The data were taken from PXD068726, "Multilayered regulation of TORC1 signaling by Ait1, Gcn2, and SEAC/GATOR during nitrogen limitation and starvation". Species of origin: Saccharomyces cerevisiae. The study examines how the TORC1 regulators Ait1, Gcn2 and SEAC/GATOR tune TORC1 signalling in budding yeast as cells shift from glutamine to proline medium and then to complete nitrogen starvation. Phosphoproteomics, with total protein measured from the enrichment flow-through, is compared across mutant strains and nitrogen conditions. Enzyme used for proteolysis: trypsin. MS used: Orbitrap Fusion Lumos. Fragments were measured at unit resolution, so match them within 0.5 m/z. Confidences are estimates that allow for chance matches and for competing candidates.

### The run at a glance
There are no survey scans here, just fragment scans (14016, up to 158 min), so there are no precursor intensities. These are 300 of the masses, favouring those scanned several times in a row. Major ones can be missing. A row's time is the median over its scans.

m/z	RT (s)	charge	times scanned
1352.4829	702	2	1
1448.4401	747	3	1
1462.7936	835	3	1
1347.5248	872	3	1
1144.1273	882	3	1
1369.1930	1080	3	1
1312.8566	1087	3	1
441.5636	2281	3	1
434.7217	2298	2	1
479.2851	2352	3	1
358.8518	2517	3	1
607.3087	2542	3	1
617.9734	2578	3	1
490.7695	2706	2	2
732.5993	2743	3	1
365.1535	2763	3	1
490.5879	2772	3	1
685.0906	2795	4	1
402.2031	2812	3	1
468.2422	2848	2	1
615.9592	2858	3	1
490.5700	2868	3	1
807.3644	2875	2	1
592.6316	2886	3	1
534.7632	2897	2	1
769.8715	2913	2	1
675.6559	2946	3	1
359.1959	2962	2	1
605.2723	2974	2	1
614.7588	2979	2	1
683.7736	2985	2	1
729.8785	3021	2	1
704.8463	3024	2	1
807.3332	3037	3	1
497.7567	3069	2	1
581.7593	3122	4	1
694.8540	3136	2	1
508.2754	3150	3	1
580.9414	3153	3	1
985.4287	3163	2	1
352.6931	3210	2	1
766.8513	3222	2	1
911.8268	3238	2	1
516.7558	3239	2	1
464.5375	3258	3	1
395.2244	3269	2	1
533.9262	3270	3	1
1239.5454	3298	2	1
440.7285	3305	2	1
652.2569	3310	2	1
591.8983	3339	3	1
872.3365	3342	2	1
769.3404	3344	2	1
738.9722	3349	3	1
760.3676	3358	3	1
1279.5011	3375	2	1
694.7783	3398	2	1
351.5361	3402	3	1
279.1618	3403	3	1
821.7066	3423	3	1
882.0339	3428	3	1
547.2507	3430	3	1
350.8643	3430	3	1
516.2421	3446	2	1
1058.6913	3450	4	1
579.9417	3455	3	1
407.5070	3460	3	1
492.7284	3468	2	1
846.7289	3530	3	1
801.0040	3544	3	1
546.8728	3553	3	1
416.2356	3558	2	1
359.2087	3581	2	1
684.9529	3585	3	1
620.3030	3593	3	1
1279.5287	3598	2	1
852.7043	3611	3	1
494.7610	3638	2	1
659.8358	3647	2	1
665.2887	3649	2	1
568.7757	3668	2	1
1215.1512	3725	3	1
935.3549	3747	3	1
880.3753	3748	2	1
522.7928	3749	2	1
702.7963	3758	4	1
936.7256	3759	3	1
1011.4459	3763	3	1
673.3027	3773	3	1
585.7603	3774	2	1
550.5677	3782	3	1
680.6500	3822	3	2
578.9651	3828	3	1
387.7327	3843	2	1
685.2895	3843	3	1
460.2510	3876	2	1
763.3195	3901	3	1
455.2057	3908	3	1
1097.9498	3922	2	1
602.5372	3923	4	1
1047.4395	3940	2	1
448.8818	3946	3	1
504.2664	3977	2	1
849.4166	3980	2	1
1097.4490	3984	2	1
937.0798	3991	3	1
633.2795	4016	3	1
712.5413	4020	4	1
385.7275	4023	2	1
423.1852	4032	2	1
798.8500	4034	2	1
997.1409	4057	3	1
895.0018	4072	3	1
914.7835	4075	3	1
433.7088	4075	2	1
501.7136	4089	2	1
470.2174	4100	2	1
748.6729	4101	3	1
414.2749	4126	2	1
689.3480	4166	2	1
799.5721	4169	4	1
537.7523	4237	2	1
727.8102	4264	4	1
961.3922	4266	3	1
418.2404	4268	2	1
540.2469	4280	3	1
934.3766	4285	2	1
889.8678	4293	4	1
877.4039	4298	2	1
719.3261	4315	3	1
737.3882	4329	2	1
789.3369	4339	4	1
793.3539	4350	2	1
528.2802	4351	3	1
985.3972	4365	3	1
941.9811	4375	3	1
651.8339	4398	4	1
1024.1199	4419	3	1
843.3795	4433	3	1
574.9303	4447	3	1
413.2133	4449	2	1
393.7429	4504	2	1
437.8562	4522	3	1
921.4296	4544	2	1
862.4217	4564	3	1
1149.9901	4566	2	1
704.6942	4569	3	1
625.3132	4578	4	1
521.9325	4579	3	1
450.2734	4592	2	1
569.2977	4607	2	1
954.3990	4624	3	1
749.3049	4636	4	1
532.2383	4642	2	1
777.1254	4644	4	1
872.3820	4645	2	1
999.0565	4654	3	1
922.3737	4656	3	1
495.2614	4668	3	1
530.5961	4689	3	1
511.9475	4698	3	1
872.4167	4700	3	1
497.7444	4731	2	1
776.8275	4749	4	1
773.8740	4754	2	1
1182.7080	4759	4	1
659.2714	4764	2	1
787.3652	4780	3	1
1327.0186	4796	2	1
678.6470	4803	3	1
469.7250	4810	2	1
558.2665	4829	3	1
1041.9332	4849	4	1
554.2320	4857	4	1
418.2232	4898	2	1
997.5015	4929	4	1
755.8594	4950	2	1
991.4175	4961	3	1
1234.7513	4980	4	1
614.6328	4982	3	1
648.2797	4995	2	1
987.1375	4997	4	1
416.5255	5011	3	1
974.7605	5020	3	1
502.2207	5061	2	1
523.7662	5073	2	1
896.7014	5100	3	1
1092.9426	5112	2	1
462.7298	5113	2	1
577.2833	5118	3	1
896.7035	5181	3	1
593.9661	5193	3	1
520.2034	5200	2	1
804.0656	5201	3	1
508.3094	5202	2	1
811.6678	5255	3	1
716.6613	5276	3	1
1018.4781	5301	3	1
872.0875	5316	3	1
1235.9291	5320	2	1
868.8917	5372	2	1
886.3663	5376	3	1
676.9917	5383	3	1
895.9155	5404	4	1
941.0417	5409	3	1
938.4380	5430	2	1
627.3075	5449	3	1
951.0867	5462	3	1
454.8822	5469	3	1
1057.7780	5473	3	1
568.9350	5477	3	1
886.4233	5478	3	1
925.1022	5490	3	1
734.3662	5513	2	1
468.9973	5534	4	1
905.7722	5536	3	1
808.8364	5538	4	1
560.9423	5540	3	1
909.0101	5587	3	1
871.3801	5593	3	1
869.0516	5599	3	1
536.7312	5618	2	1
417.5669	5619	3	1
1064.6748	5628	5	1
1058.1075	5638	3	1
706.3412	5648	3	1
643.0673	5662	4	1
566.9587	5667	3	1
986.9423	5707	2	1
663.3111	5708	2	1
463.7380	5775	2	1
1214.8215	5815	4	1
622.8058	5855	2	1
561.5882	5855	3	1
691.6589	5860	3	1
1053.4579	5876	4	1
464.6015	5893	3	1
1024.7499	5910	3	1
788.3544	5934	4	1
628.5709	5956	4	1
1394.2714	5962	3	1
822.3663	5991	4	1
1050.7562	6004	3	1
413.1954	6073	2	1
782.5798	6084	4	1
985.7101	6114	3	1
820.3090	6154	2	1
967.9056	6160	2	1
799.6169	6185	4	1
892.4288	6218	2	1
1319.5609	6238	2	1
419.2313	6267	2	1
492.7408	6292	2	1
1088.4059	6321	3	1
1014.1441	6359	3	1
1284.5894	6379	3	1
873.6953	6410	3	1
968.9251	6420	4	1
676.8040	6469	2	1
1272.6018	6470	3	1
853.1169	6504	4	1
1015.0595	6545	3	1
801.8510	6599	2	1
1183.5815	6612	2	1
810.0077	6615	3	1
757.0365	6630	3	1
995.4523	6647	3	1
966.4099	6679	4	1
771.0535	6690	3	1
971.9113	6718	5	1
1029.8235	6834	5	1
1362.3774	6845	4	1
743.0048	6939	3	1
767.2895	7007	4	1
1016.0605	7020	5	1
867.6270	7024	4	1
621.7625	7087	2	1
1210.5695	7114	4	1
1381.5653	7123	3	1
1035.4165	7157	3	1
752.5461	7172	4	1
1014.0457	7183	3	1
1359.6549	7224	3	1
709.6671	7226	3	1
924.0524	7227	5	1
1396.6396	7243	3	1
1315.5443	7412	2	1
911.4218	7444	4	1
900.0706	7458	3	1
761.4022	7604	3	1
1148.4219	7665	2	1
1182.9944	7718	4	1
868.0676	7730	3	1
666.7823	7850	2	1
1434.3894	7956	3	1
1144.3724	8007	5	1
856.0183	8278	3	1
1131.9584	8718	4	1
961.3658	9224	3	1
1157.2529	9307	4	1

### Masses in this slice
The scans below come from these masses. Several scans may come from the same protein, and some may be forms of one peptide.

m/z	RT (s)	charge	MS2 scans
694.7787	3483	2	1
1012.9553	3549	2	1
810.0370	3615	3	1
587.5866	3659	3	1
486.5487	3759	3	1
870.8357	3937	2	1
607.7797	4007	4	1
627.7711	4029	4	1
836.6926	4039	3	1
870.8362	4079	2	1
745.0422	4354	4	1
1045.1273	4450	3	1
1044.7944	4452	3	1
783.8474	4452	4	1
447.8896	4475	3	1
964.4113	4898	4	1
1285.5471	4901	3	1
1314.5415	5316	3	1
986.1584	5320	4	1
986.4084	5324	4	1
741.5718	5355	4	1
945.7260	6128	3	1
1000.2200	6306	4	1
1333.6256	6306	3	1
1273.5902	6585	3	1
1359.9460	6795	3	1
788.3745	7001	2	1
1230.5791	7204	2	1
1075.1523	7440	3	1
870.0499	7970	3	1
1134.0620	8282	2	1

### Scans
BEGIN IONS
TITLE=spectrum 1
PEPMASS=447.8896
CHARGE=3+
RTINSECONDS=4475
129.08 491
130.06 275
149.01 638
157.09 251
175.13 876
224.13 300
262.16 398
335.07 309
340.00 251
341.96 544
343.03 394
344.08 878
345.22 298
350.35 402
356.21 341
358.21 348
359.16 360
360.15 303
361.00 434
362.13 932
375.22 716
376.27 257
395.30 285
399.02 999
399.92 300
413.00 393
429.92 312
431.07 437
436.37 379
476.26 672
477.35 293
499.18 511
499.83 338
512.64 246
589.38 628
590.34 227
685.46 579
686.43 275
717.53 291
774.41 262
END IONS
Peptide: DSTS[+79.9663]PGKLTLSR (55%); or DS[+79.9663]TSPGKLTLSR (25%); or DST[+79.9663]SPGKLTLSR (15%)
Positional isomers that this scan does not fully resolve.
Source protein: Origin recognition complex subunit 2 (ORC2, P32833)
Peak annotations (best match): 157.09 y1-H2O, 175.13 y1, 262.16 y2, 359.16 y6²⁺, 375.22 y3, 376.27 y3 M+1, 436.37 y8²⁺, 476.26 y4, 477.35 y4 M+1, 589.38 y5, 590.34 y5 M+1, 717.53 y6, 774.41 y7

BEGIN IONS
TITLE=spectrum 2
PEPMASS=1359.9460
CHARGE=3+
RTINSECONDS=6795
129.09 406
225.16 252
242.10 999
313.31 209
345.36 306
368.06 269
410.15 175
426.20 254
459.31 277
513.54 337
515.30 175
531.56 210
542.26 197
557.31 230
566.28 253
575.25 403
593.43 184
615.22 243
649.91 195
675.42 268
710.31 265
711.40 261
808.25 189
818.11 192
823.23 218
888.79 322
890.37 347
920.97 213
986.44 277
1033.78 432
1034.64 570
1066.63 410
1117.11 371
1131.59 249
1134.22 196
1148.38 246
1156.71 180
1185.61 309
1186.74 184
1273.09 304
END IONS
Peptide: IQVATTTYEDNVT[+79.9663]PQTDDNFVSNSPEPPEPAT[+79.9663]PSKK (30%); or IQVATTTYEDNVTPQTDDNFVSNS[+79.9663]PEPPEPAT[+79.9663]PSKK (25%); or IQVATTTYEDNVTPQTDDNFVS[+79.9663]NSPEPPEPAT[+79.9663]PSKK (5%); or IQVAT[+79.9663]TTYEDNVTPQTDDNFVSNSPEPPEPAT[+79.9663]PSKK (5%)
Positional isomers that this scan does not fully resolve.
Source protein: Origin recognition complex subunit 2 (ORC2, P32833), if the peptide is right
Peak annotations (best match): 129.09 y1-H2O, 225.16 b2-NH3, 242.10 b2, 313.31 a3, 459.31 y4, 513.54 b5, 542.26 y5-H3PO4, 566.28 y10²⁺, 710.31 y7-H3PO4 or b13-H3PO4²⁺, 808.25 y7, 986.44 y26³⁺, 1033.78 y10-H3PO4, 1034.64 y9, 1131.59 y10

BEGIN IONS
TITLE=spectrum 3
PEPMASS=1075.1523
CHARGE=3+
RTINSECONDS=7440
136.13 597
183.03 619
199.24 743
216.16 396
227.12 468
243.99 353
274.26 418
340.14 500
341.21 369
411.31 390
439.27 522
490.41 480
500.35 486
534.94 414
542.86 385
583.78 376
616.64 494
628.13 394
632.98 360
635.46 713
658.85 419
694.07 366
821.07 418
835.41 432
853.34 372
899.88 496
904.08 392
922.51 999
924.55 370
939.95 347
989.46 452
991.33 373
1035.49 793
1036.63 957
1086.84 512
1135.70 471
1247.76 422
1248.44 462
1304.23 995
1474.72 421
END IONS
Peptide: NELMKTSC[+57.0215]GS[+79.9663]PC[+57.0215]YAAPELVISAEPYEAR (60%); or NELMKTS[+79.9663]C[+57.0215]GSPC[+57.0215]YAAPELVISAEPYEAR (15%); or NELMKT[+79.9663]SC[+57.0215]GSPC[+57.0215]YAAPELVISAEPYEAR (10%)
Positional isomers that this scan does not fully resolve.
Source protein: Fatty acyl-CoA synthetase and RNA processing-associated kinase 1 (FRK1, Q03002)
Peak annotations (best match): 136.13 immonium Y, 216.16 a2, 243.99 b2, 635.46 y5, 835.41 y7, 922.51 y8, 924.55 b16²⁺, 939.95 b17-H3PO4²⁺, 1035.49 y9, 1247.76 y11

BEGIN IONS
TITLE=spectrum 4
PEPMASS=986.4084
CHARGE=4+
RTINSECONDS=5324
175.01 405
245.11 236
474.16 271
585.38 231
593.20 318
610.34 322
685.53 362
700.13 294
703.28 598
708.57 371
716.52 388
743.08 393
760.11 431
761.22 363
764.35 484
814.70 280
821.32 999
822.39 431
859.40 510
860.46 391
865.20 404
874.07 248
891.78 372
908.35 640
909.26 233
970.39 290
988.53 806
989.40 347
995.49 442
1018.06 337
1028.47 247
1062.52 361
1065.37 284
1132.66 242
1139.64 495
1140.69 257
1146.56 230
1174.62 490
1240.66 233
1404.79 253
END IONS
Peptide: TRDTQTGVEGETEIGS[+79.9663]DEEDSIEDEGSSSGGNSTTER selected as M+1 (40%); or TRDTQTGVEGETEIGSDEEDS[+79.9663]IEDEGSSSGGNSTTER selected as M+1 (35%); or TRDTQTGVEGET[+79.9663]EIGSDEEDSIEDEGSSSGGNSTTER selected as M+1 (10%); or TRDTQTGVEGETEIGSDEEDSIEDEGS[+79.9663]SSGGNSTTER selected as M+1 (5%)
Positional isomers that this scan does not fully resolve.
Source protein: Metal homeostatis protein BSD2 (BSD2, P38356)
Peak annotations (best match): 175.01 y1, 474.16 b4, 585.38 b5-NH3, 593.20 y5, 703.28 b6, 764.35 y7, 821.32 y8, 822.39 y8 M+1, 859.40 b8, 908.35 y9, 909.26 y9 M+1, 970.39 b9-H2O or y19-NH3²⁺, 988.53 b9, 989.40 b9 M+1, 995.49 y10, 1028.47 b10-NH3, 1065.37 y11-NH3, 1139.64 y12, 1140.69 y12 M+1, 1146.56 a11, 1174.62 b11, 1404.79 b13

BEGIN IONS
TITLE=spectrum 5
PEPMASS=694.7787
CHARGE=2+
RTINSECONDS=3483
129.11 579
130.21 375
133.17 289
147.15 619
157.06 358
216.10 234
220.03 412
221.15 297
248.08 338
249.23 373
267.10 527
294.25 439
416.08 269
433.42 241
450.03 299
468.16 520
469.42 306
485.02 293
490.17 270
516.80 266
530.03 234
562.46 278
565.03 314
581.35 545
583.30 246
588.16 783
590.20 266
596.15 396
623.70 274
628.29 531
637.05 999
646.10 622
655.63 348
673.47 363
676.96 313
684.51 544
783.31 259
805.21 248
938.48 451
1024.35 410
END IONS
Peptide: EHS[+79.9663]GDVTDSSFK (99%)
Source protein: DNA damage response protein kinase DUN1 (DUN1, P39009)
Peak annotations: 129.11 y1-H2O, 147.15 y1, 249.23 b2-H2O, 267.10 b2, 294.25 y2, 416.08 b3-H2O, 450.03 y8²⁺, 468.16 y4, 581.35 y11-H3PO4²⁺, 583.30 y5, 588.16 b5-H2O, 646.10 prec-H3PO4²⁺, 684.51 y6, 783.31 y7

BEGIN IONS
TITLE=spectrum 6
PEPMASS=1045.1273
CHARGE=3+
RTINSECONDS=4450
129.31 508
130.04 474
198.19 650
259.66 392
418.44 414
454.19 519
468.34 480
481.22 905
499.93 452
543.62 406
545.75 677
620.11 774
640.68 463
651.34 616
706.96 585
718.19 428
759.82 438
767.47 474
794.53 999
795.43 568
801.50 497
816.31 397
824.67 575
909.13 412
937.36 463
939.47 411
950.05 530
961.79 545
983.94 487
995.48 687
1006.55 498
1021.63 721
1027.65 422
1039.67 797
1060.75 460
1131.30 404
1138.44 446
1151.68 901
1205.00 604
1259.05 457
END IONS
Peptide: QANS[+79.9663]DENNEQEEQQEKIEDVGAVSHPK selected as M+1 (35%)
Source protein: Serine/threonine-protein kinase STE11 (STE11, P23561), if the peptide is right
Peak annotations: 468.34 y4, 481.22 b4, 794.53 y8, 795.43 y8 M+1, 1151.68 y11, 1205.00 y21²⁺

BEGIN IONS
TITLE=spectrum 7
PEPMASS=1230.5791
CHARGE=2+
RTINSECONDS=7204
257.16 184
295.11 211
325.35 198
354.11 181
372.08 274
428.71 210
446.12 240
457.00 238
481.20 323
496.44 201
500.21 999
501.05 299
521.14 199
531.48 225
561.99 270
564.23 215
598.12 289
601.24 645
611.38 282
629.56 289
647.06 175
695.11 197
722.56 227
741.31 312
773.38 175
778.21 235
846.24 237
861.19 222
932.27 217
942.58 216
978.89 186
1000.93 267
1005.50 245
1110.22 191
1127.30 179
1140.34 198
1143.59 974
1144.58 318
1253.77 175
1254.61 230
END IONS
Peptide: SGSTNS[+79.9663]LYDLAQPSLSSATPQQK (25%); or S[+79.9663]GSTNSLYDLAQPSLSSATPQQK (20%); or SGSTNSLY[+79.9663]DLAQPSLSSATPQQK (20%); or SGS[+79.9663]TNSLYDLAQPSLSSATPQQK (15%)
Positional isomers that this scan does not fully resolve.
Source protein: Resistance to glucose repression protein 1 (REG1, Q00816), if the peptide is right
Peak annotations (best match): 257.16 y2-H2O, 500.21 y4, 501.05 y4 M+1, 601.24 y5, 741.31 y7-H2O, 846.24 y8, 1005.50 b9, 1143.59 y11, 1144.58 y11 M+1, 1254.61 y12-NH3

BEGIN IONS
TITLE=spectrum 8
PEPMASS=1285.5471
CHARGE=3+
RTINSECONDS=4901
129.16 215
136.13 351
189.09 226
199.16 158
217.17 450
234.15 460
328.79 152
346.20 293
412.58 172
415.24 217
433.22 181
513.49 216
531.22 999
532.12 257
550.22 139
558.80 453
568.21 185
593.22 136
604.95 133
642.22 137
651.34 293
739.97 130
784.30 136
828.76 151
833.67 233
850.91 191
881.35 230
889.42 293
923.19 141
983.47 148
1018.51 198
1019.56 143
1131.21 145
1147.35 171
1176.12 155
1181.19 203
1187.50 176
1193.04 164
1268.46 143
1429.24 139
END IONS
Peptide: SEESYYAQNDVGQKGEEEQDGESGGYEDNEPSISK (90%)
Source protein: Ino eighty subunit 2 (IES2, P40154)
Peak annotations: 129.16 y1-H2O, 136.13 immonium Y, 189.09 a2, 199.16 b2-H2O, 234.15 y2, 346.20 b3, 415.24 b4-H2O, 433.22 b4, 531.22 y5, 532.12 y5 M+1, 568.21 a5, 828.76 b15²⁺, 889.42 y8, 1018.51 y9, 1019.56 y9 M+1, 1187.50 b10, 1268.46 b11-H2O

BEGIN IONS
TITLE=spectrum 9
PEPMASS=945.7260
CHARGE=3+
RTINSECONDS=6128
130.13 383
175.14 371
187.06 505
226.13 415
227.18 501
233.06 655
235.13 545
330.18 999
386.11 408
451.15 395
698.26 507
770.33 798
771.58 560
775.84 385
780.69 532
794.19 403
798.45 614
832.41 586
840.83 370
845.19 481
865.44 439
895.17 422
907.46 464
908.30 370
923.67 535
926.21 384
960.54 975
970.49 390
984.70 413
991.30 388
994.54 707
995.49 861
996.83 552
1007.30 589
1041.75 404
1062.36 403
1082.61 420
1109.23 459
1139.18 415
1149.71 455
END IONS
Peptide: FSIIAGGS[+79.9663]PS[+79.9663]SSQEAFDSHGNTEHGR (25%); or FSIIAGGS[+79.9663]PSS[+79.9663]SQEAFDSHGNTEHGR (15%); or FSIIAGGS[+79.9663]PSSS[+79.9663]QEAFDSHGNTEHGR (15%); or FSIIAGGSPS[+79.9663]S[+79.9663]SQEAFDSHGNTEHGR (5%)
Positional isomers that this scan does not fully resolve.
Source protein: Vacuolar zinc transporter ZRC1 (ZRC1, P20107), if the peptide is right
Peak annotations (best match): 175.14 y1, 235.13 b2, 770.33 y7, 907.46 y8, 984.70 b19-H3PO4²⁺, 994.54 y9, 1062.36 b20²⁺

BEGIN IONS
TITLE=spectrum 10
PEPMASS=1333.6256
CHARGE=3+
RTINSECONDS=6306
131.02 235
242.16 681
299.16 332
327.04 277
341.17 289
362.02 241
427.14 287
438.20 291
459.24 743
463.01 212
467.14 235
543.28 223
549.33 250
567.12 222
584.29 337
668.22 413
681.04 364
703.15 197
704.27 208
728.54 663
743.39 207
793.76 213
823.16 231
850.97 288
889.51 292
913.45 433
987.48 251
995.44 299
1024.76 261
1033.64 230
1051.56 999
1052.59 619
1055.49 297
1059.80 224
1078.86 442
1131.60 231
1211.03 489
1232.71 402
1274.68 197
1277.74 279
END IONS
Peptide: IQVATTTYEDNVTPQTDDNFVSNS[+79.9663]PEPPEPATPSKK selected as M+1 (65%); or IQVATTTYEDNVTPQTDDNFVS[+79.9663]NSPEPPEPATPSKK selected as M+1 (10%); or IQVATTTYEDNVT[+79.9663]PQTDDNFVSNSPEPPEPATPSKK selected as M+1 (5%)
Positional isomers that this scan does not fully resolve.
Source protein: Origin recognition complex subunit 2 (ORC2, P32833)
Peak annotations (best match): 242.16 b2, 341.17 b3, 459.24 y4, 543.28 y5-NH3, 728.54 y7, 1033.64 y10-H2O, 1051.56 y10, 1052.59 y10 M+1, 1232.71 y23-H3PO4²⁺ or y22²⁺, 1277.74 y12 or b23²⁺

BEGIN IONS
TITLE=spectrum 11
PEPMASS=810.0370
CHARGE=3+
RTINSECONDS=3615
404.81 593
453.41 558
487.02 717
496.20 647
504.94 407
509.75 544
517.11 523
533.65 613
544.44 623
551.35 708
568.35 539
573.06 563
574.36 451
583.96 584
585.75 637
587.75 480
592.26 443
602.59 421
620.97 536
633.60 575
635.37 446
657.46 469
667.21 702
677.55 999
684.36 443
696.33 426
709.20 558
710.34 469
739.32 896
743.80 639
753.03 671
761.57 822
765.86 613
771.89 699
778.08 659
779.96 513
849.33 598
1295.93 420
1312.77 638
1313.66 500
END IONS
Peptide: RSDSGVHS[+79.9663]PITDNSSVASSTTSR (60%); or RSDSGVHSPITDNSS[+79.9663]VASSTTSR (10%); or RSDSGVHSPITDNS[+79.9663]SVASSTTSR (10%)
Positional isomers that this scan does not fully resolve.
Source protein: Resistance to glucose repression protein 1 (REG1, Q00816), if the peptide is right
Peak annotations (best match): 404.81 b8-H3PO4²⁺ or y8²⁺, 509.75 b10-H3PO4²⁺, 551.35 y5, 667.21 b12²⁺, 709.20 y7, 739.32 b7, 1312.77 y13, 1313.66 y13 M+1

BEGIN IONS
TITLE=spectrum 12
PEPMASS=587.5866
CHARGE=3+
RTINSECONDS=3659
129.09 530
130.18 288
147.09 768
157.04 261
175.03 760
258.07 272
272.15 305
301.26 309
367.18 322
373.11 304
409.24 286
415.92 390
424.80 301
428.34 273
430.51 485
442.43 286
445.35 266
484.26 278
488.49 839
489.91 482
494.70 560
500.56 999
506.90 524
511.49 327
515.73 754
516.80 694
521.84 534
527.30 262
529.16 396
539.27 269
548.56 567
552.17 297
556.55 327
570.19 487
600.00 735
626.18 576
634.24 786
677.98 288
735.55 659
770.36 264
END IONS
Peptide: none found

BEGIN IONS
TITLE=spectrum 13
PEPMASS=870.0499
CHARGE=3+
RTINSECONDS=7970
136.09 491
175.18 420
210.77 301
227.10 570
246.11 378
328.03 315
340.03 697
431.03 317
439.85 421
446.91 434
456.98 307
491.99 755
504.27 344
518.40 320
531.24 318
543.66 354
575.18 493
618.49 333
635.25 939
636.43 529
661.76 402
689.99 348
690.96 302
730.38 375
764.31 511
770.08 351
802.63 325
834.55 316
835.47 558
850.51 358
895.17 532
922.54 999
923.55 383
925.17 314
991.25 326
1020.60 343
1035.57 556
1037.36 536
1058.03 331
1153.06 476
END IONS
Peptide: TSC[+57.0215]GS[+79.9663]PC[+57.0215]YAAPELVISAEPYEAR (65%); or TS[+79.9663]C[+57.0215]GSPC[+57.0215]YAAPELVISAEPYEAR (15%); or T[+79.9663]SC[+57.0215]GSPC[+57.0215]YAAPELVISAEPYEAR (5%)
Positional isomers that this scan does not fully resolve.
Source protein: Fatty acyl-CoA synthetase and RNA processing-associated kinase 1 (FRK1, Q03002)
Peak annotations (best match): 136.09 immonium Y, 175.18 y1, 246.11 y2, 635.25 y5, 764.31 y6, 835.47 y7, 922.54 y8, 923.55 y8 M+1, 1035.57 y9, 1037.36 b10-H3PO4

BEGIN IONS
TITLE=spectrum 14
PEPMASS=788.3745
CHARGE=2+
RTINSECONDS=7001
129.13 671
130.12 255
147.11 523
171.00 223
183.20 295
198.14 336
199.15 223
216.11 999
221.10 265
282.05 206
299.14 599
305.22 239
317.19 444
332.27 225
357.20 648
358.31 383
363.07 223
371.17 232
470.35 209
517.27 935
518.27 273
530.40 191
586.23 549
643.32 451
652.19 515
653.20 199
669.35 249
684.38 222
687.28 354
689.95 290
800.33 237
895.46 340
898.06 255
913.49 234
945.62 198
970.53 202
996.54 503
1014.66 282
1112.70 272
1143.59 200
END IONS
Peptide: TNTFTLLTS[+79.9663]PDSAK (98%)
Source protein: Protein MEH1 (MEH1, Q02205)
Peak annotations: 129.13 y1-H2O, 147.11 y1, 198.14 b2-H2O, 216.11 b2, 299.14 b3-H2O, 305.22 y3, 317.19 b3, 517.27 y5, 518.27 y5 M+1, 586.23 y6-H3PO4, 684.38 y6, 687.28 y7-H3PO4, 800.33 y8-H3PO4, 913.49 y9-H3PO4, 1014.66 y10-H3PO4, 1112.70 y10

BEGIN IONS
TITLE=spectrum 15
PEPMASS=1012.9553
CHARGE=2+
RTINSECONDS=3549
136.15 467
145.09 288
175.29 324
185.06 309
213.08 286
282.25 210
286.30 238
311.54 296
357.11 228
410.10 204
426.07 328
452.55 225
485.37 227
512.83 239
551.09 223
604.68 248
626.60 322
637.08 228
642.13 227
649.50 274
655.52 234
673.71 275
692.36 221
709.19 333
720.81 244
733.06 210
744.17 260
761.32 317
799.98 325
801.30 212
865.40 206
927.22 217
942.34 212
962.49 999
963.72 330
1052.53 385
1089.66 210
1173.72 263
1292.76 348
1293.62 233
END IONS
Peptide: TTTASTASSSS[+79.9663]PSSSSQTIR selected as M+1 (40%); or TTTASTAS[+79.9663]SSSPSSSSQTIR selected as M+1 (15%); or TTTASTASS[+79.9663]SSPSSSSQTIR selected as M+1 (15%); or TTTASTASSS[+79.9663]SPSSSSQTIR selected as M+1 (10%)
Positional isomers that this scan does not fully resolve.
Source protein: GTPase-activating protein BEM2/IPL2 (BEM2, P39960), if the peptide is right
Peak annotations (best match): 175.29 y1 or a2, 185.06 b2-H2O, 286.30 b3-H2O, 357.11 b4-H2O, 604.68 y5, 733.06 y15-H3PO4²⁺, 865.40 y8, 962.49 y9, 1292.76 y13-H3PO4, 1293.62 y13-H3PO4 M+1

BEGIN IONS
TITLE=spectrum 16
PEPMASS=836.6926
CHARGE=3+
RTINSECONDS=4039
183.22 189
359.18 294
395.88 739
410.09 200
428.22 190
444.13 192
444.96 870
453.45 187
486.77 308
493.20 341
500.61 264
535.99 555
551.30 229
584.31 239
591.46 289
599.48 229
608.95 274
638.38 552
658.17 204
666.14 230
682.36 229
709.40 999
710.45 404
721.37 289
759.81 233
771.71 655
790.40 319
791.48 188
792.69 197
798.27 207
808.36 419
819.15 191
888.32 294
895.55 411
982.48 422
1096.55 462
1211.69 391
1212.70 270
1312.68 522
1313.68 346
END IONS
Peptide: RSDS[+79.9663]GVHS[+79.9663]PITDNSSVASSTTSR (90%); or RS[+79.9663]DSGVHS[+79.9663]PITDNSSVASSTTSR (10%)
Positional isomers that this scan does not fully resolve.
Source protein: Resistance to glucose repression protein 1 (REG1, Q00816)
Peak annotations (best match): 359.18 b3, 410.09 b7²⁺, 428.22 b4-H3PO4, 444.96 b8-H3PO4²⁺, 493.20 b9-H3PO4²⁺, 551.30 y5, 584.31 b6-H3PO4, 638.38 y6, 658.17 b12-H3PO4²⁺, 682.36 b6, 709.40 y7, 710.45 y7 M+1, 721.37 b7-H3PO4, 790.40 y8-H2O, 798.27 b14-H2O²⁺, 808.36 y8, 888.32 b8-H3PO4, 895.55 y9, 982.48 y10, 1096.55 y11, 1211.69 y12, 1212.70 y12 M+1, 1312.68 y13, 1313.68 y13 M+1

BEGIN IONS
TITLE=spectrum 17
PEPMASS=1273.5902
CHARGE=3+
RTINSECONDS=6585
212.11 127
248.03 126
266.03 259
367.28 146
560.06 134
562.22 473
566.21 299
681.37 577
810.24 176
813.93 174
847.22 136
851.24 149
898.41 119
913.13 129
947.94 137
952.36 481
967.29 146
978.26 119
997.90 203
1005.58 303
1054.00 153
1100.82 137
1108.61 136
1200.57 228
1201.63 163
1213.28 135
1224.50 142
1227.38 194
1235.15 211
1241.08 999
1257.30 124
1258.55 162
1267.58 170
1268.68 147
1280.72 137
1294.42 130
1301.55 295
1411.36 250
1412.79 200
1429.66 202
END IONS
Peptide: IRNIS[+79.9663]DLEAGTDTNDIDNTIHQTTFTSSDGTTQR selected as M+1 (85%)
Source protein: Probable ATP-dependent permease (ADP1, P25371)
Peak annotations: 562.22 y5, 566.21 b5-H3PO4 or b10-H2O²⁺, 681.37 b6-H3PO4, 851.24 y8, 947.94 y17²⁺, 952.36 y9, 1005.58 y18²⁺, 1200.57 y11, 1201.63 y11 M+1, 1227.38 y22²⁺, 1241.08 prec-H3PO4³⁺, 1301.55 y12, 1429.66 y13

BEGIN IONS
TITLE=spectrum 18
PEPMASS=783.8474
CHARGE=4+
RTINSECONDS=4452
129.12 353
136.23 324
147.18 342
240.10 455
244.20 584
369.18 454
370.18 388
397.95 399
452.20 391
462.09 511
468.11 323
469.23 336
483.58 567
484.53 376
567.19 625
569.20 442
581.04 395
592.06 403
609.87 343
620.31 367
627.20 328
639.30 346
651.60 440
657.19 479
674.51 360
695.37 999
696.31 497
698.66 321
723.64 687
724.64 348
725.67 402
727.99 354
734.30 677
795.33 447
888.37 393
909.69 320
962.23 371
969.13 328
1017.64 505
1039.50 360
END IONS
Peptide: QANS[+79.9663]DENNEQEEQQEKIEDVGAVSHPK (90%)
Source protein: Serine/threonine-protein kinase STE11 (STE11, P23561)
Peak annotations: 129.12 y1-H2O, 147.18 y1, 244.20 y2, 468.11 y4, 567.19 y5, 627.20 b6-H3PO4, 695.37 y7, 696.31 y7 M+1, 909.69 y9, 962.23 y17²⁺

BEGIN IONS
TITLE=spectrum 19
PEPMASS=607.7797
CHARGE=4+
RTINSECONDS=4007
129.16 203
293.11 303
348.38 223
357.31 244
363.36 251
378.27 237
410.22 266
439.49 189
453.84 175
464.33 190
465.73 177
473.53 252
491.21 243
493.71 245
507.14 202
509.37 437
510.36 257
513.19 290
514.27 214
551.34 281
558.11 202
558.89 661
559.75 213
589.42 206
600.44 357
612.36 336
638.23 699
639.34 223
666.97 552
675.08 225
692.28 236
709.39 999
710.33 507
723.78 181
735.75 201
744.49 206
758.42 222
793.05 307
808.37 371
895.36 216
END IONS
Peptide: RS[+79.9663]DSGVHSPITDNSSVASSTTSR (35%); or RSDS[+79.9663]GVHSPITDNSSVASSTTSR (30%); or RSDSGVHS[+79.9663]PITDNSSVASSTTSR (30%)
Positional isomers that this scan does not fully resolve.
Source protein: Resistance to glucose repression protein 1 (REG1, Q00816)
Peak annotations (best match): 129.16 a1, 293.11 b6-H3PO4²⁺, 363.36 y3, 410.22 b7²⁺, 464.33 y4, 551.34 y5, 558.89 b10²⁺, 600.44 b11-H2O²⁺, 638.23 y6, 639.34 y6 M+1, 666.97 b12²⁺, 675.08 b13-H3PO4²⁺, 692.28 y7-NH3, 709.39 y7, 710.33 y7 M+1, 723.78 b13²⁺, 758.42 b14-H2O²⁺ or y22³⁺, 808.37 y8, 895.36 y9

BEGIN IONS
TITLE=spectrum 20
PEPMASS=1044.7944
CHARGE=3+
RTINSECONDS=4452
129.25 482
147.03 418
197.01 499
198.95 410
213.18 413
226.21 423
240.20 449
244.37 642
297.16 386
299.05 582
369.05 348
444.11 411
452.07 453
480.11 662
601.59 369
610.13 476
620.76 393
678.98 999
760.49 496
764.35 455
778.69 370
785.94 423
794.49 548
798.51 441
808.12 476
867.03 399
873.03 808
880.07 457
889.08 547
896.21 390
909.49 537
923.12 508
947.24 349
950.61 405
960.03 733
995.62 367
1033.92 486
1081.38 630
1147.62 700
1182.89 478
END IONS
Same neutral mass as scan 18, at another charge and at about the same time. Recurring here: scan 18's y1, y2 and y9.
Peptide: QANS[+79.9663]DENNEQEEQQEKIEDVGAVSHPK (55%)
Source protein: Serine/threonine-protein kinase STE11 (STE11, P23561), if the peptide is right
Peak annotations: 147.03 y1, 226.21 y2-H2O, 244.37 y2, 794.49 y8, 909.49 y9, 1147.62 y20²⁺

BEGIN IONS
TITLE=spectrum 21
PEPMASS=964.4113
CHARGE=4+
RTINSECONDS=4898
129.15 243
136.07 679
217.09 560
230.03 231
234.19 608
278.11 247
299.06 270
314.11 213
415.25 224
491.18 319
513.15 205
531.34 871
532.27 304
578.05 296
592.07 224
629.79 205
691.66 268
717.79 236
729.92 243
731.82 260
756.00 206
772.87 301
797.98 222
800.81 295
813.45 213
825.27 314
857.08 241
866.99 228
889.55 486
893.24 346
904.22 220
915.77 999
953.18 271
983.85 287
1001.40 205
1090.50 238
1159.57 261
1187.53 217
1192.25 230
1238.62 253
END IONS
Same neutral mass as scan 8, in a different charge state and at about the same time. Recurring here: that scan's b10, y2, y5 and y8.
Peptide: SEESYYAQNDVGQKGEEEQDGESGGYEDNEPSISK (90%)
Source protein: Ino eighty subunit 2 (IES2, P40154)
Peak annotations: 129.15 y1-H2O, 136.07 immonium Y, 217.09 b2, 234.19 y2, 415.25 b4-H2O, 531.34 y5, 532.27 y5 M+1, 857.08 y24³⁺, 889.55 y8, 893.24 b16²⁺, 1001.40 y9-NH3, 1159.57 a10, 1187.53 b10, 1238.62 y11

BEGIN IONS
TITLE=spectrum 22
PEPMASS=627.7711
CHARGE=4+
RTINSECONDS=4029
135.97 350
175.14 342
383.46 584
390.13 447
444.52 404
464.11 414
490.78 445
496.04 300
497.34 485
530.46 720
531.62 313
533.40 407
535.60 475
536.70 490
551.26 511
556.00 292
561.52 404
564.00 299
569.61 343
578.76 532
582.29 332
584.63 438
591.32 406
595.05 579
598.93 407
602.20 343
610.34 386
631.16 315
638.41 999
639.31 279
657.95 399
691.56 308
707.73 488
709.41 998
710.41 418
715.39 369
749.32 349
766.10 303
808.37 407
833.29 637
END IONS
Peptide: RSDS[+79.9663]GVHS[+79.9663]PITDNSSVASSTTSR (25%); or RS[+79.9663]DSGVHS[+79.9663]PITDNSSVASSTTSR (20%); or RSDSGVHS[+79.9663]PITDNSS[+79.9663]VASSTTSR (15%); or RSDSGVHS[+79.9663]PIT[+79.9663]DNSSVASSTTSR (15%)
Positional isomers that this scan does not fully resolve.
Source protein: Resistance to glucose repression protein 1 (REG1, Q00816), if the peptide is right
Peak annotations (best match): 175.14 y1, 464.11 y4, 551.26 y5, 598.93 b10²⁺, 638.41 y6, 639.31 y6 M+1, 657.95 b12-H3PO4²⁺, 709.41 y7, 710.41 y7 M+1, 808.37 y8

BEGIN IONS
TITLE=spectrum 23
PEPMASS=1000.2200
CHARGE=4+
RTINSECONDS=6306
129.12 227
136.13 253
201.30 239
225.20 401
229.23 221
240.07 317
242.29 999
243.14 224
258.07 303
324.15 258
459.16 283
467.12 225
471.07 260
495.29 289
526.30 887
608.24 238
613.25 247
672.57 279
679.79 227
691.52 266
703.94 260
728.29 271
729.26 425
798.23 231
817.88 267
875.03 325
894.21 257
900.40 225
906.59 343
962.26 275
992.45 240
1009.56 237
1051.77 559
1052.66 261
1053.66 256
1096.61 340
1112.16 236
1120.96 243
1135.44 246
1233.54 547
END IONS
Peptide: IQVATTTYEDNVTPQTDDNFVSNS[+79.9663]PEPPEPATPSKK (20%); or IQVATTTYEDNVT[+79.9663]PQTDDNFVSNSPEPPEPATPSKK (15%); or IQVATTTY[+79.9663]EDNVTPQTDDNFVSNSPEPPEPATPSKK (5%)
Positional isomers that this scan does not fully resolve.
Source protein: Origin recognition complex subunit 2 (ORC2, P32833), if the peptide is right
Peak annotations (best match): 129.12 y1-H2O, 136.13 immonium Y, 225.20 b2-NH3, 242.29 b2, 324.15 b3-NH3, 459.16 y4, 495.29 b5-H2O, 526.30 y10²⁺, 613.25 y6-H2O, 728.29 y7, 1051.77 y10, 1052.66 y10 M+1, 1233.54 y22²⁺

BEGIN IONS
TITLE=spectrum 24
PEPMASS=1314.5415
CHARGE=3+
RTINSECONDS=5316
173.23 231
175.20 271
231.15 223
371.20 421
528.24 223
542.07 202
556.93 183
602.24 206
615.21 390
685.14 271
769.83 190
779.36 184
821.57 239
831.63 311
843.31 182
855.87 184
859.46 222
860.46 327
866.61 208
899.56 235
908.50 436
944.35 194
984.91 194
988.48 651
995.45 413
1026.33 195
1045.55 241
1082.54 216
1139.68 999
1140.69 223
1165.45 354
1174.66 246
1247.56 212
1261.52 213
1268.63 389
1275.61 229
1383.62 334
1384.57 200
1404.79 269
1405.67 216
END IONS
Peptide: TRDTQTGVEGETEIGS[+79.9663]DEEDSIEDEGSSSGGNSTTER (50%); or TRDTQTGVEGETEIGSDEEDS[+79.9663]IEDEGSSSGGNSTTER (35%); or TRDTQTGVEGET[+79.9663]EIGSDEEDSIEDEGSSSGGNSTTER (5%)
Positional isomers that this scan does not fully resolve.
Source protein: Metal homeostatis protein BSD2 (BSD2, P38356)
Peak annotations (best match): 175.20 y1, 542.07 y11²⁺, 602.24 b5, 821.57 y8, 859.46 b8, 908.50 y9, 944.35 b18-H3PO4²⁺, 988.48 b9, 995.45 y10, 1045.55 b10, 1082.54 y11, 1139.68 y12, 1140.69 y12 M+1, 1174.66 b11, 1268.63 y13, 1275.61 b12, 1383.62 y14, 1404.79 b13, 1405.67 b13 M+1

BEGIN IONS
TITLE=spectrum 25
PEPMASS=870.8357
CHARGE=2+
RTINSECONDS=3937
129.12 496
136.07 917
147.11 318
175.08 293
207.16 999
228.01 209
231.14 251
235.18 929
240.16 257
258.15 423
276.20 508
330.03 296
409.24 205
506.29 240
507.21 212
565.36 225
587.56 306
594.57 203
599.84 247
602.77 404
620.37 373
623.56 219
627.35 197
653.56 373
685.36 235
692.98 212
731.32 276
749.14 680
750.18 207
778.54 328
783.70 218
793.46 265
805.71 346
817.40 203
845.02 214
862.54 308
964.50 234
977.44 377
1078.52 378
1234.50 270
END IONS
Peptide: YASSS[+79.9663]STDIENDDEK (50%); or YASSSS[+79.9663]TDIENDDEK (20%); or YASS[+79.9663]SSTDIENDDEK (20%); or YAS[+79.9663]SSSTDIENDDEK (10%)
Positional isomers that this scan does not fully resolve.
Source protein: DNA damage response protein kinase DUN1 (DUN1, P39009)
Peak annotations (best match): 129.12 y1-H2O, 147.11 y1, 207.16 a2, 235.18 b2, 258.15 y2-H2O, 276.20 y2, 409.24 b4, 506.29 y4, 565.36 b6-H3PO4, 620.37 y5, 731.32 y6-H2O, 977.44 y8, 1078.52 y9, 1234.50 y11-H3PO4

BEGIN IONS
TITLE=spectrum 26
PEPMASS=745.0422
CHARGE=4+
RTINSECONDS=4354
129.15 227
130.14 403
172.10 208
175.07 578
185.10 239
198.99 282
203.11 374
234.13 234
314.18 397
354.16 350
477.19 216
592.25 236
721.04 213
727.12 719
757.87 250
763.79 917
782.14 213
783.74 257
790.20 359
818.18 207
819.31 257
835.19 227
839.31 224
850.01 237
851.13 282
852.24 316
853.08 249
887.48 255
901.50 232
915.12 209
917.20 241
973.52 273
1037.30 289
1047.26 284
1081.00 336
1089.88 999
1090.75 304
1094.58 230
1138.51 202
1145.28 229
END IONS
Peptide: DSEGNAQSEEEHDLERGYGS[+79.9663]DDENSK (65%); or DSEGNAQSEEEHDLERGY[+79.9663]GSDDENSK (10%); or DSEGNAQS[+79.9663]EEEHDLERGYGSDDENSK (10%)
Positional isomers that this scan does not fully resolve.
Source protein: Resistance to glucose repression protein 1 (REG1, Q00816)
Peak annotations (best match): 129.15 y1-H2O, 175.07 a2, 185.10 b2-H2O, 203.11 b2, 234.13 y2, 314.18 b3-H2O, 354.16 y6²⁺, 477.19 y4, 592.25 y5, 721.04 prec-H3PO4⁴⁺, 757.87 b20³⁺, 783.74 y14-H3PO4²⁺, 901.50 y15²⁺, 917.20 y16-H3PO4²⁺, 1047.26 b10, 1094.58 y9 or y18²⁺, 1138.51 y19²⁺

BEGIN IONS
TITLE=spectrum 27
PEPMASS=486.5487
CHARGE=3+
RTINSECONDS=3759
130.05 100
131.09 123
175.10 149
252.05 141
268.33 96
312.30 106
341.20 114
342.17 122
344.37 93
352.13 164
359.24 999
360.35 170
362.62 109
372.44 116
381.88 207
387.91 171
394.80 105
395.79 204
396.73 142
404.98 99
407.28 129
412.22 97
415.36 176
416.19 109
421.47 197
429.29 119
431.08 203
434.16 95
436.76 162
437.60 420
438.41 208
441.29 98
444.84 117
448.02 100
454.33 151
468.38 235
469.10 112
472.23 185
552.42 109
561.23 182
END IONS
Peptide: S[+79.9663]AHSKDS[+79.9663]LLPSR (55%); or S[+79.9663]AHS[+79.9663]KDSLLPSR (20%); or SAHS[+79.9663]KDS[+79.9663]LLPSR (15%)
Positional isomers that this scan does not fully resolve.
Source protein: GTPase-activating protein BEM2/IPL2 (BEM2, P39960)
Peak annotations (best match): 175.10 y1, 341.20 y3-H2O, 359.24 y3, 360.35 y3 M+1, 434.16 y7²⁺, 437.60 b7²⁺, 444.84 b8-H3PO4²⁺, 472.23 y4

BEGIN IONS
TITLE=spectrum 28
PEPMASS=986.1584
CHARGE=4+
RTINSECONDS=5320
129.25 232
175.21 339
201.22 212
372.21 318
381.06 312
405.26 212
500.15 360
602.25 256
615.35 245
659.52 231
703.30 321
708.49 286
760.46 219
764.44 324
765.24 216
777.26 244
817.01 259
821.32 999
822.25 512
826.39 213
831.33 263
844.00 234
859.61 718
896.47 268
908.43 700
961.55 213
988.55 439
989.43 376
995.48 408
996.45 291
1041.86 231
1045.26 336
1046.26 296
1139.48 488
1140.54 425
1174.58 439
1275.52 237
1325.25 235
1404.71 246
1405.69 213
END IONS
Peptide: TRDTQTGVEGETEIGSDEEDS[+79.9663]IEDEGSSSGGNSTTER (55%); or TRDTQTGVEGETEIGS[+79.9663]DEEDSIEDEGSSSGGNSTTER (35%)
Positional isomers that this scan does not fully resolve.
Source protein: Metal homeostatis protein BSD2 (BSD2, P38356)
Peak annotations (best match): 175.21 y1, 381.06 b7²⁺, 405.26 y3, 602.25 b5, 703.30 b6, 760.46 b7, 764.44 y7, 821.32 y8, 822.25 y8 M+1, 831.33 b16²⁺, 859.61 b8, 908.43 y9, 988.55 b9, 995.48 y10, 996.45 y10 M+1, 1139.48 y12, 1140.54 y12 M+1, 1174.58 b11, 1275.52 b12, 1325.25 y25-H2O²⁺, 1404.71 b13, 1405.69 b13 M+1

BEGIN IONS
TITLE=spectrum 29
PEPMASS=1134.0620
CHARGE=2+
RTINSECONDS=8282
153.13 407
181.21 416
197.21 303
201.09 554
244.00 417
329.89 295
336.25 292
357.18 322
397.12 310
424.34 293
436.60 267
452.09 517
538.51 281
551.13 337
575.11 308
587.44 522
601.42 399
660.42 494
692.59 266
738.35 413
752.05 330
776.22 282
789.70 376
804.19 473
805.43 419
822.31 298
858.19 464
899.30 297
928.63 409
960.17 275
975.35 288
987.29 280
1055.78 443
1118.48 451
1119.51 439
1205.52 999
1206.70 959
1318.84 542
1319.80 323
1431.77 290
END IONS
Peptide: LSIT[+79.9663]PQDIISSNIGENELSR selected as M+1 (85%)
Source protein: Serine/threonine-protein kinase YPK3 (YPK3, P38070)
Peak annotations: 201.09 b2, 357.18 y3-H2O, 397.12 b4-H3PO4, 1118.48 y10, 1205.52 y11, 1206.70 y11 M+1, 1431.77 y13

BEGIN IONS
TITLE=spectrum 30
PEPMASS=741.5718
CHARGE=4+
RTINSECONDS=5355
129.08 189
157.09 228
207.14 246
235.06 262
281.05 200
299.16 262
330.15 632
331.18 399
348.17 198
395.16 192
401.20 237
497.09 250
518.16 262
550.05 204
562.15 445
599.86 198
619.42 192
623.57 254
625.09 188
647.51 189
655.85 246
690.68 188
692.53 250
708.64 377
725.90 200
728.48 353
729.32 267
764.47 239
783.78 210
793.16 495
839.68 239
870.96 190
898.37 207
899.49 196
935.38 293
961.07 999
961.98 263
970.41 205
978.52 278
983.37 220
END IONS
Peptide: FSIIAGGS[+79.9663]PSS[+79.9663]SQEAFDSHGNTEHGRK (35%); or FSIIAGGS[+79.9663]PSSS[+79.9663]QEAFDSHGNTEHGRK (30%); or FSIIAGGS[+79.9663]PS[+79.9663]SSQEAFDSHGNTEHGRK (25%)
Positional isomers that this scan does not fully resolve.
Source protein: Vacuolar zinc transporter ZRC1 (ZRC1, P20107)
Peak annotations (best match): 129.08 y1-H2O, 207.14 a2, 235.06 b2, 330.15 b3-H2O, 348.17 b3, 497.09 y4, 562.15 y10²⁺, 619.42 y11²⁺, 690.68 b13²⁺, 728.48 y13²⁺, 793.16 y14²⁺, 898.37 y8, 978.52 y18-H3PO4²⁺

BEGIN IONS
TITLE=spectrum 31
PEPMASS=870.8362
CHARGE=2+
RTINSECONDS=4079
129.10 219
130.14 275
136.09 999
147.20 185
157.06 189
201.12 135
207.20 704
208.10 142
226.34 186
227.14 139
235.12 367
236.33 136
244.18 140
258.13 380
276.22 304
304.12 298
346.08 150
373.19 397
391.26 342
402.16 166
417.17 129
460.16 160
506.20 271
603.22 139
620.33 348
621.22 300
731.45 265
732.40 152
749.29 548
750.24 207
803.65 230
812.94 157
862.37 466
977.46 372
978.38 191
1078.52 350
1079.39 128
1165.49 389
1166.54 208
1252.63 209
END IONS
Peptide: YAS[+79.9663]SSSTDIENDDEK (90%); or YASS[+79.9663]SSTDIENDDEK (5%)
Positional isomers that this scan does not fully resolve.
Source protein: DNA damage response protein kinase DUN1 (DUN1, P39009)
Peak annotations (best match): 129.10 y1-H2O, 130.14 y1-NH3, 147.20 y1, 207.20 a2, 235.12 b2, 276.22 y2, 304.12 b3-H3PO4, 373.19 y3-H2O, 391.26 y3, 402.16 b3, 506.20 y4, 603.22 y5-NH3, 620.33 y5, 749.29 y6, 750.24 y6 M+1, 977.46 y8, 978.38 y8 M+1, 1078.52 y9, 1079.39 y9 M+1, 1165.49 y10, 1166.54 y10 M+1, 1252.63 y11 or b12-H3PO4

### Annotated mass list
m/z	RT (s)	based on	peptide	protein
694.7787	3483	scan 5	EHS[+79.9663]GDVTDSSFK	DUN1
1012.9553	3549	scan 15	TTTASTASSSS[+79.9663]PSSSSQTIR selected as M+1 (only a guess)	BEM2, if the peptide is right
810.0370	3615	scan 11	RSDSGVHS[+79.9663]PITDNSSVASSTTSR (uncertain)	REG1, if the peptide is right
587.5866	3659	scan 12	no label	-
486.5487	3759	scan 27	S[+79.9663]AHSKDS[+79.9663]LLPSR (site uncertain)	BEM2
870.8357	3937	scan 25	YASSS[+79.9663]STDIENDDEK (site uncertain)	DUN1
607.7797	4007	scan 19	RS[+79.9663]DSGVHSPITDNSSVASSTTSR (site uncertain)	REG1
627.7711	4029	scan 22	RSDS[+79.9663]GVHS[+79.9663]PITDNSSVASSTTSR (only a guess)	REG1, if the peptide is right
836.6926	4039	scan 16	RSDS[+79.9663]GVHS[+79.9663]PITDNSSVASSTTSR (site uncertain)	REG1
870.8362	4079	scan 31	YAS[+79.9663]SSSTDIENDDEK (site uncertain)	DUN1
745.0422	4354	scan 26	DSEGNAQSEEEHDLERGYGS[+79.9663]DDENSK (site uncertain)	REG1
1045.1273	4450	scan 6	QANS[+79.9663]DENNEQEEQQEKIEDVGAVSHPK selected as M+1 (only a guess)	STE11, if the peptide is right
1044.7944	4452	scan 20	QANS[+79.9663]DENNEQEEQQEKIEDVGAVSHPK (uncertain)	STE11, if the peptide is right
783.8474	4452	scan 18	QANS[+79.9663]DENNEQEEQQEKIEDVGAVSHPK	STE11
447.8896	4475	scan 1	DSTS[+79.9663]PGKLTLSR (site uncertain)	ORC2
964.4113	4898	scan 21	SEESYYAQNDVGQKGEEEQDGESGGYEDNEPSISK	IES2
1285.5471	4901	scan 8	SEESYYAQNDVGQKGEEEQDGESGGYEDNEPSISK	IES2
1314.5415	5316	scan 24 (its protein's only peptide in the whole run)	TRDTQTGVEGETEIGS[+79.9663]DEEDSIEDEGSSSGGNSTTER (site uncertain)	BSD2 (rests on one peptide)
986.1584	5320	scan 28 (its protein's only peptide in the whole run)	TRDTQTGVEGETEIGSDEEDS[+79.9663]IEDEGSSSGGNSTTER (site uncertain)	BSD2 (rests on one peptide)
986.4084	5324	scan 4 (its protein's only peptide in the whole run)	TRDTQTGVEGETEIGS[+79.9663]DEEDSIEDEGSSSGGNSTTER selected as M+1 (site uncertain)	BSD2 (rests on one peptide)
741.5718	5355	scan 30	FSIIAGGS[+79.9663]PSS[+79.9663]SQEAFDSHGNTEHGRK (site uncertain)	ZRC1
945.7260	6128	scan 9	FSIIAGGS[+79.9663]PS[+79.9663]SSQEAFDSHGNTEHGR (only a guess)	ZRC1, if the peptide is right
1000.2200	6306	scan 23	IQVATTTYEDNVTPQTDDNFVSNS[+79.9663]PEPPEPATPSKK (only a guess)	ORC2, if the peptide is right
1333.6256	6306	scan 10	IQVATTTYEDNVTPQTDDNFVSNS[+79.9663]PEPPEPATPSKK selected as M+1 (site uncertain)	ORC2
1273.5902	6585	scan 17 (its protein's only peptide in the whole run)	IRNIS[+79.9663]DLEAGTDTNDIDNTIHQTTFTSSDGTTQR selected as M+1	ADP1 (rests on one peptide)
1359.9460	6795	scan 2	IQVATTTYEDNVT[+79.9663]PQTDDNFVSNSPEPPEPAT[+79.9663]PSKK (only a guess)	ORC2, if the peptide is right
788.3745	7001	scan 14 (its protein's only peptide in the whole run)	TNTFTLLTS[+79.9663]PDSAK	MEH1 (rests on one peptide)
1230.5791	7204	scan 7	SGSTNS[+79.9663]LYDLAQPSLSSATPQQK (only a guess)	REG1, if the peptide is right
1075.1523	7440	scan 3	NELMKTSC[+57.0215]GS[+79.9663]PC[+57.0215]YAAPELVISAEPYEAR (site uncertain)	FRK1
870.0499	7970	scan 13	TSC[+57.0215]GS[+79.9663]PC[+57.0215]YAAPELVISAEPYEAR (site uncertain)	FRK1
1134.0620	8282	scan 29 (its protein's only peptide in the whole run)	LSIT[+79.9663]PQDIISSNIGENELSR selected as M+1	YPK3 (rests on one peptide)

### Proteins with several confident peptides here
- Scans 1 and 10: 2 peptides of Origin recognition complex subunit 2 (ORC2, P32833). These scans cover residues 143-178 and 203-214 of its 620 residues. Scans 2 and 23 may belong here too.
- Scans 3 and 13: 2 peptides of Fatty acyl-CoA synthetase and RNA processing-associated kinase 1 (FRK1, Q03002). These scans cover residues 204-231 of its 865 residues.
- Scans 5, 25 and 31: 2 peptides of DNA damage response protein kinase DUN1 (DUN1, P39009). These scans cover residues 8-19 and 137-151 of its 513 residues.
- Scans 16, 19 and 26: 2 peptides of Resistance to glucose repression protein 1 (REG1, Q00816). These scans cover residues 235-260 and 569-591 of its 1014 residues. Scans 7, 11 and 22 may belong here too.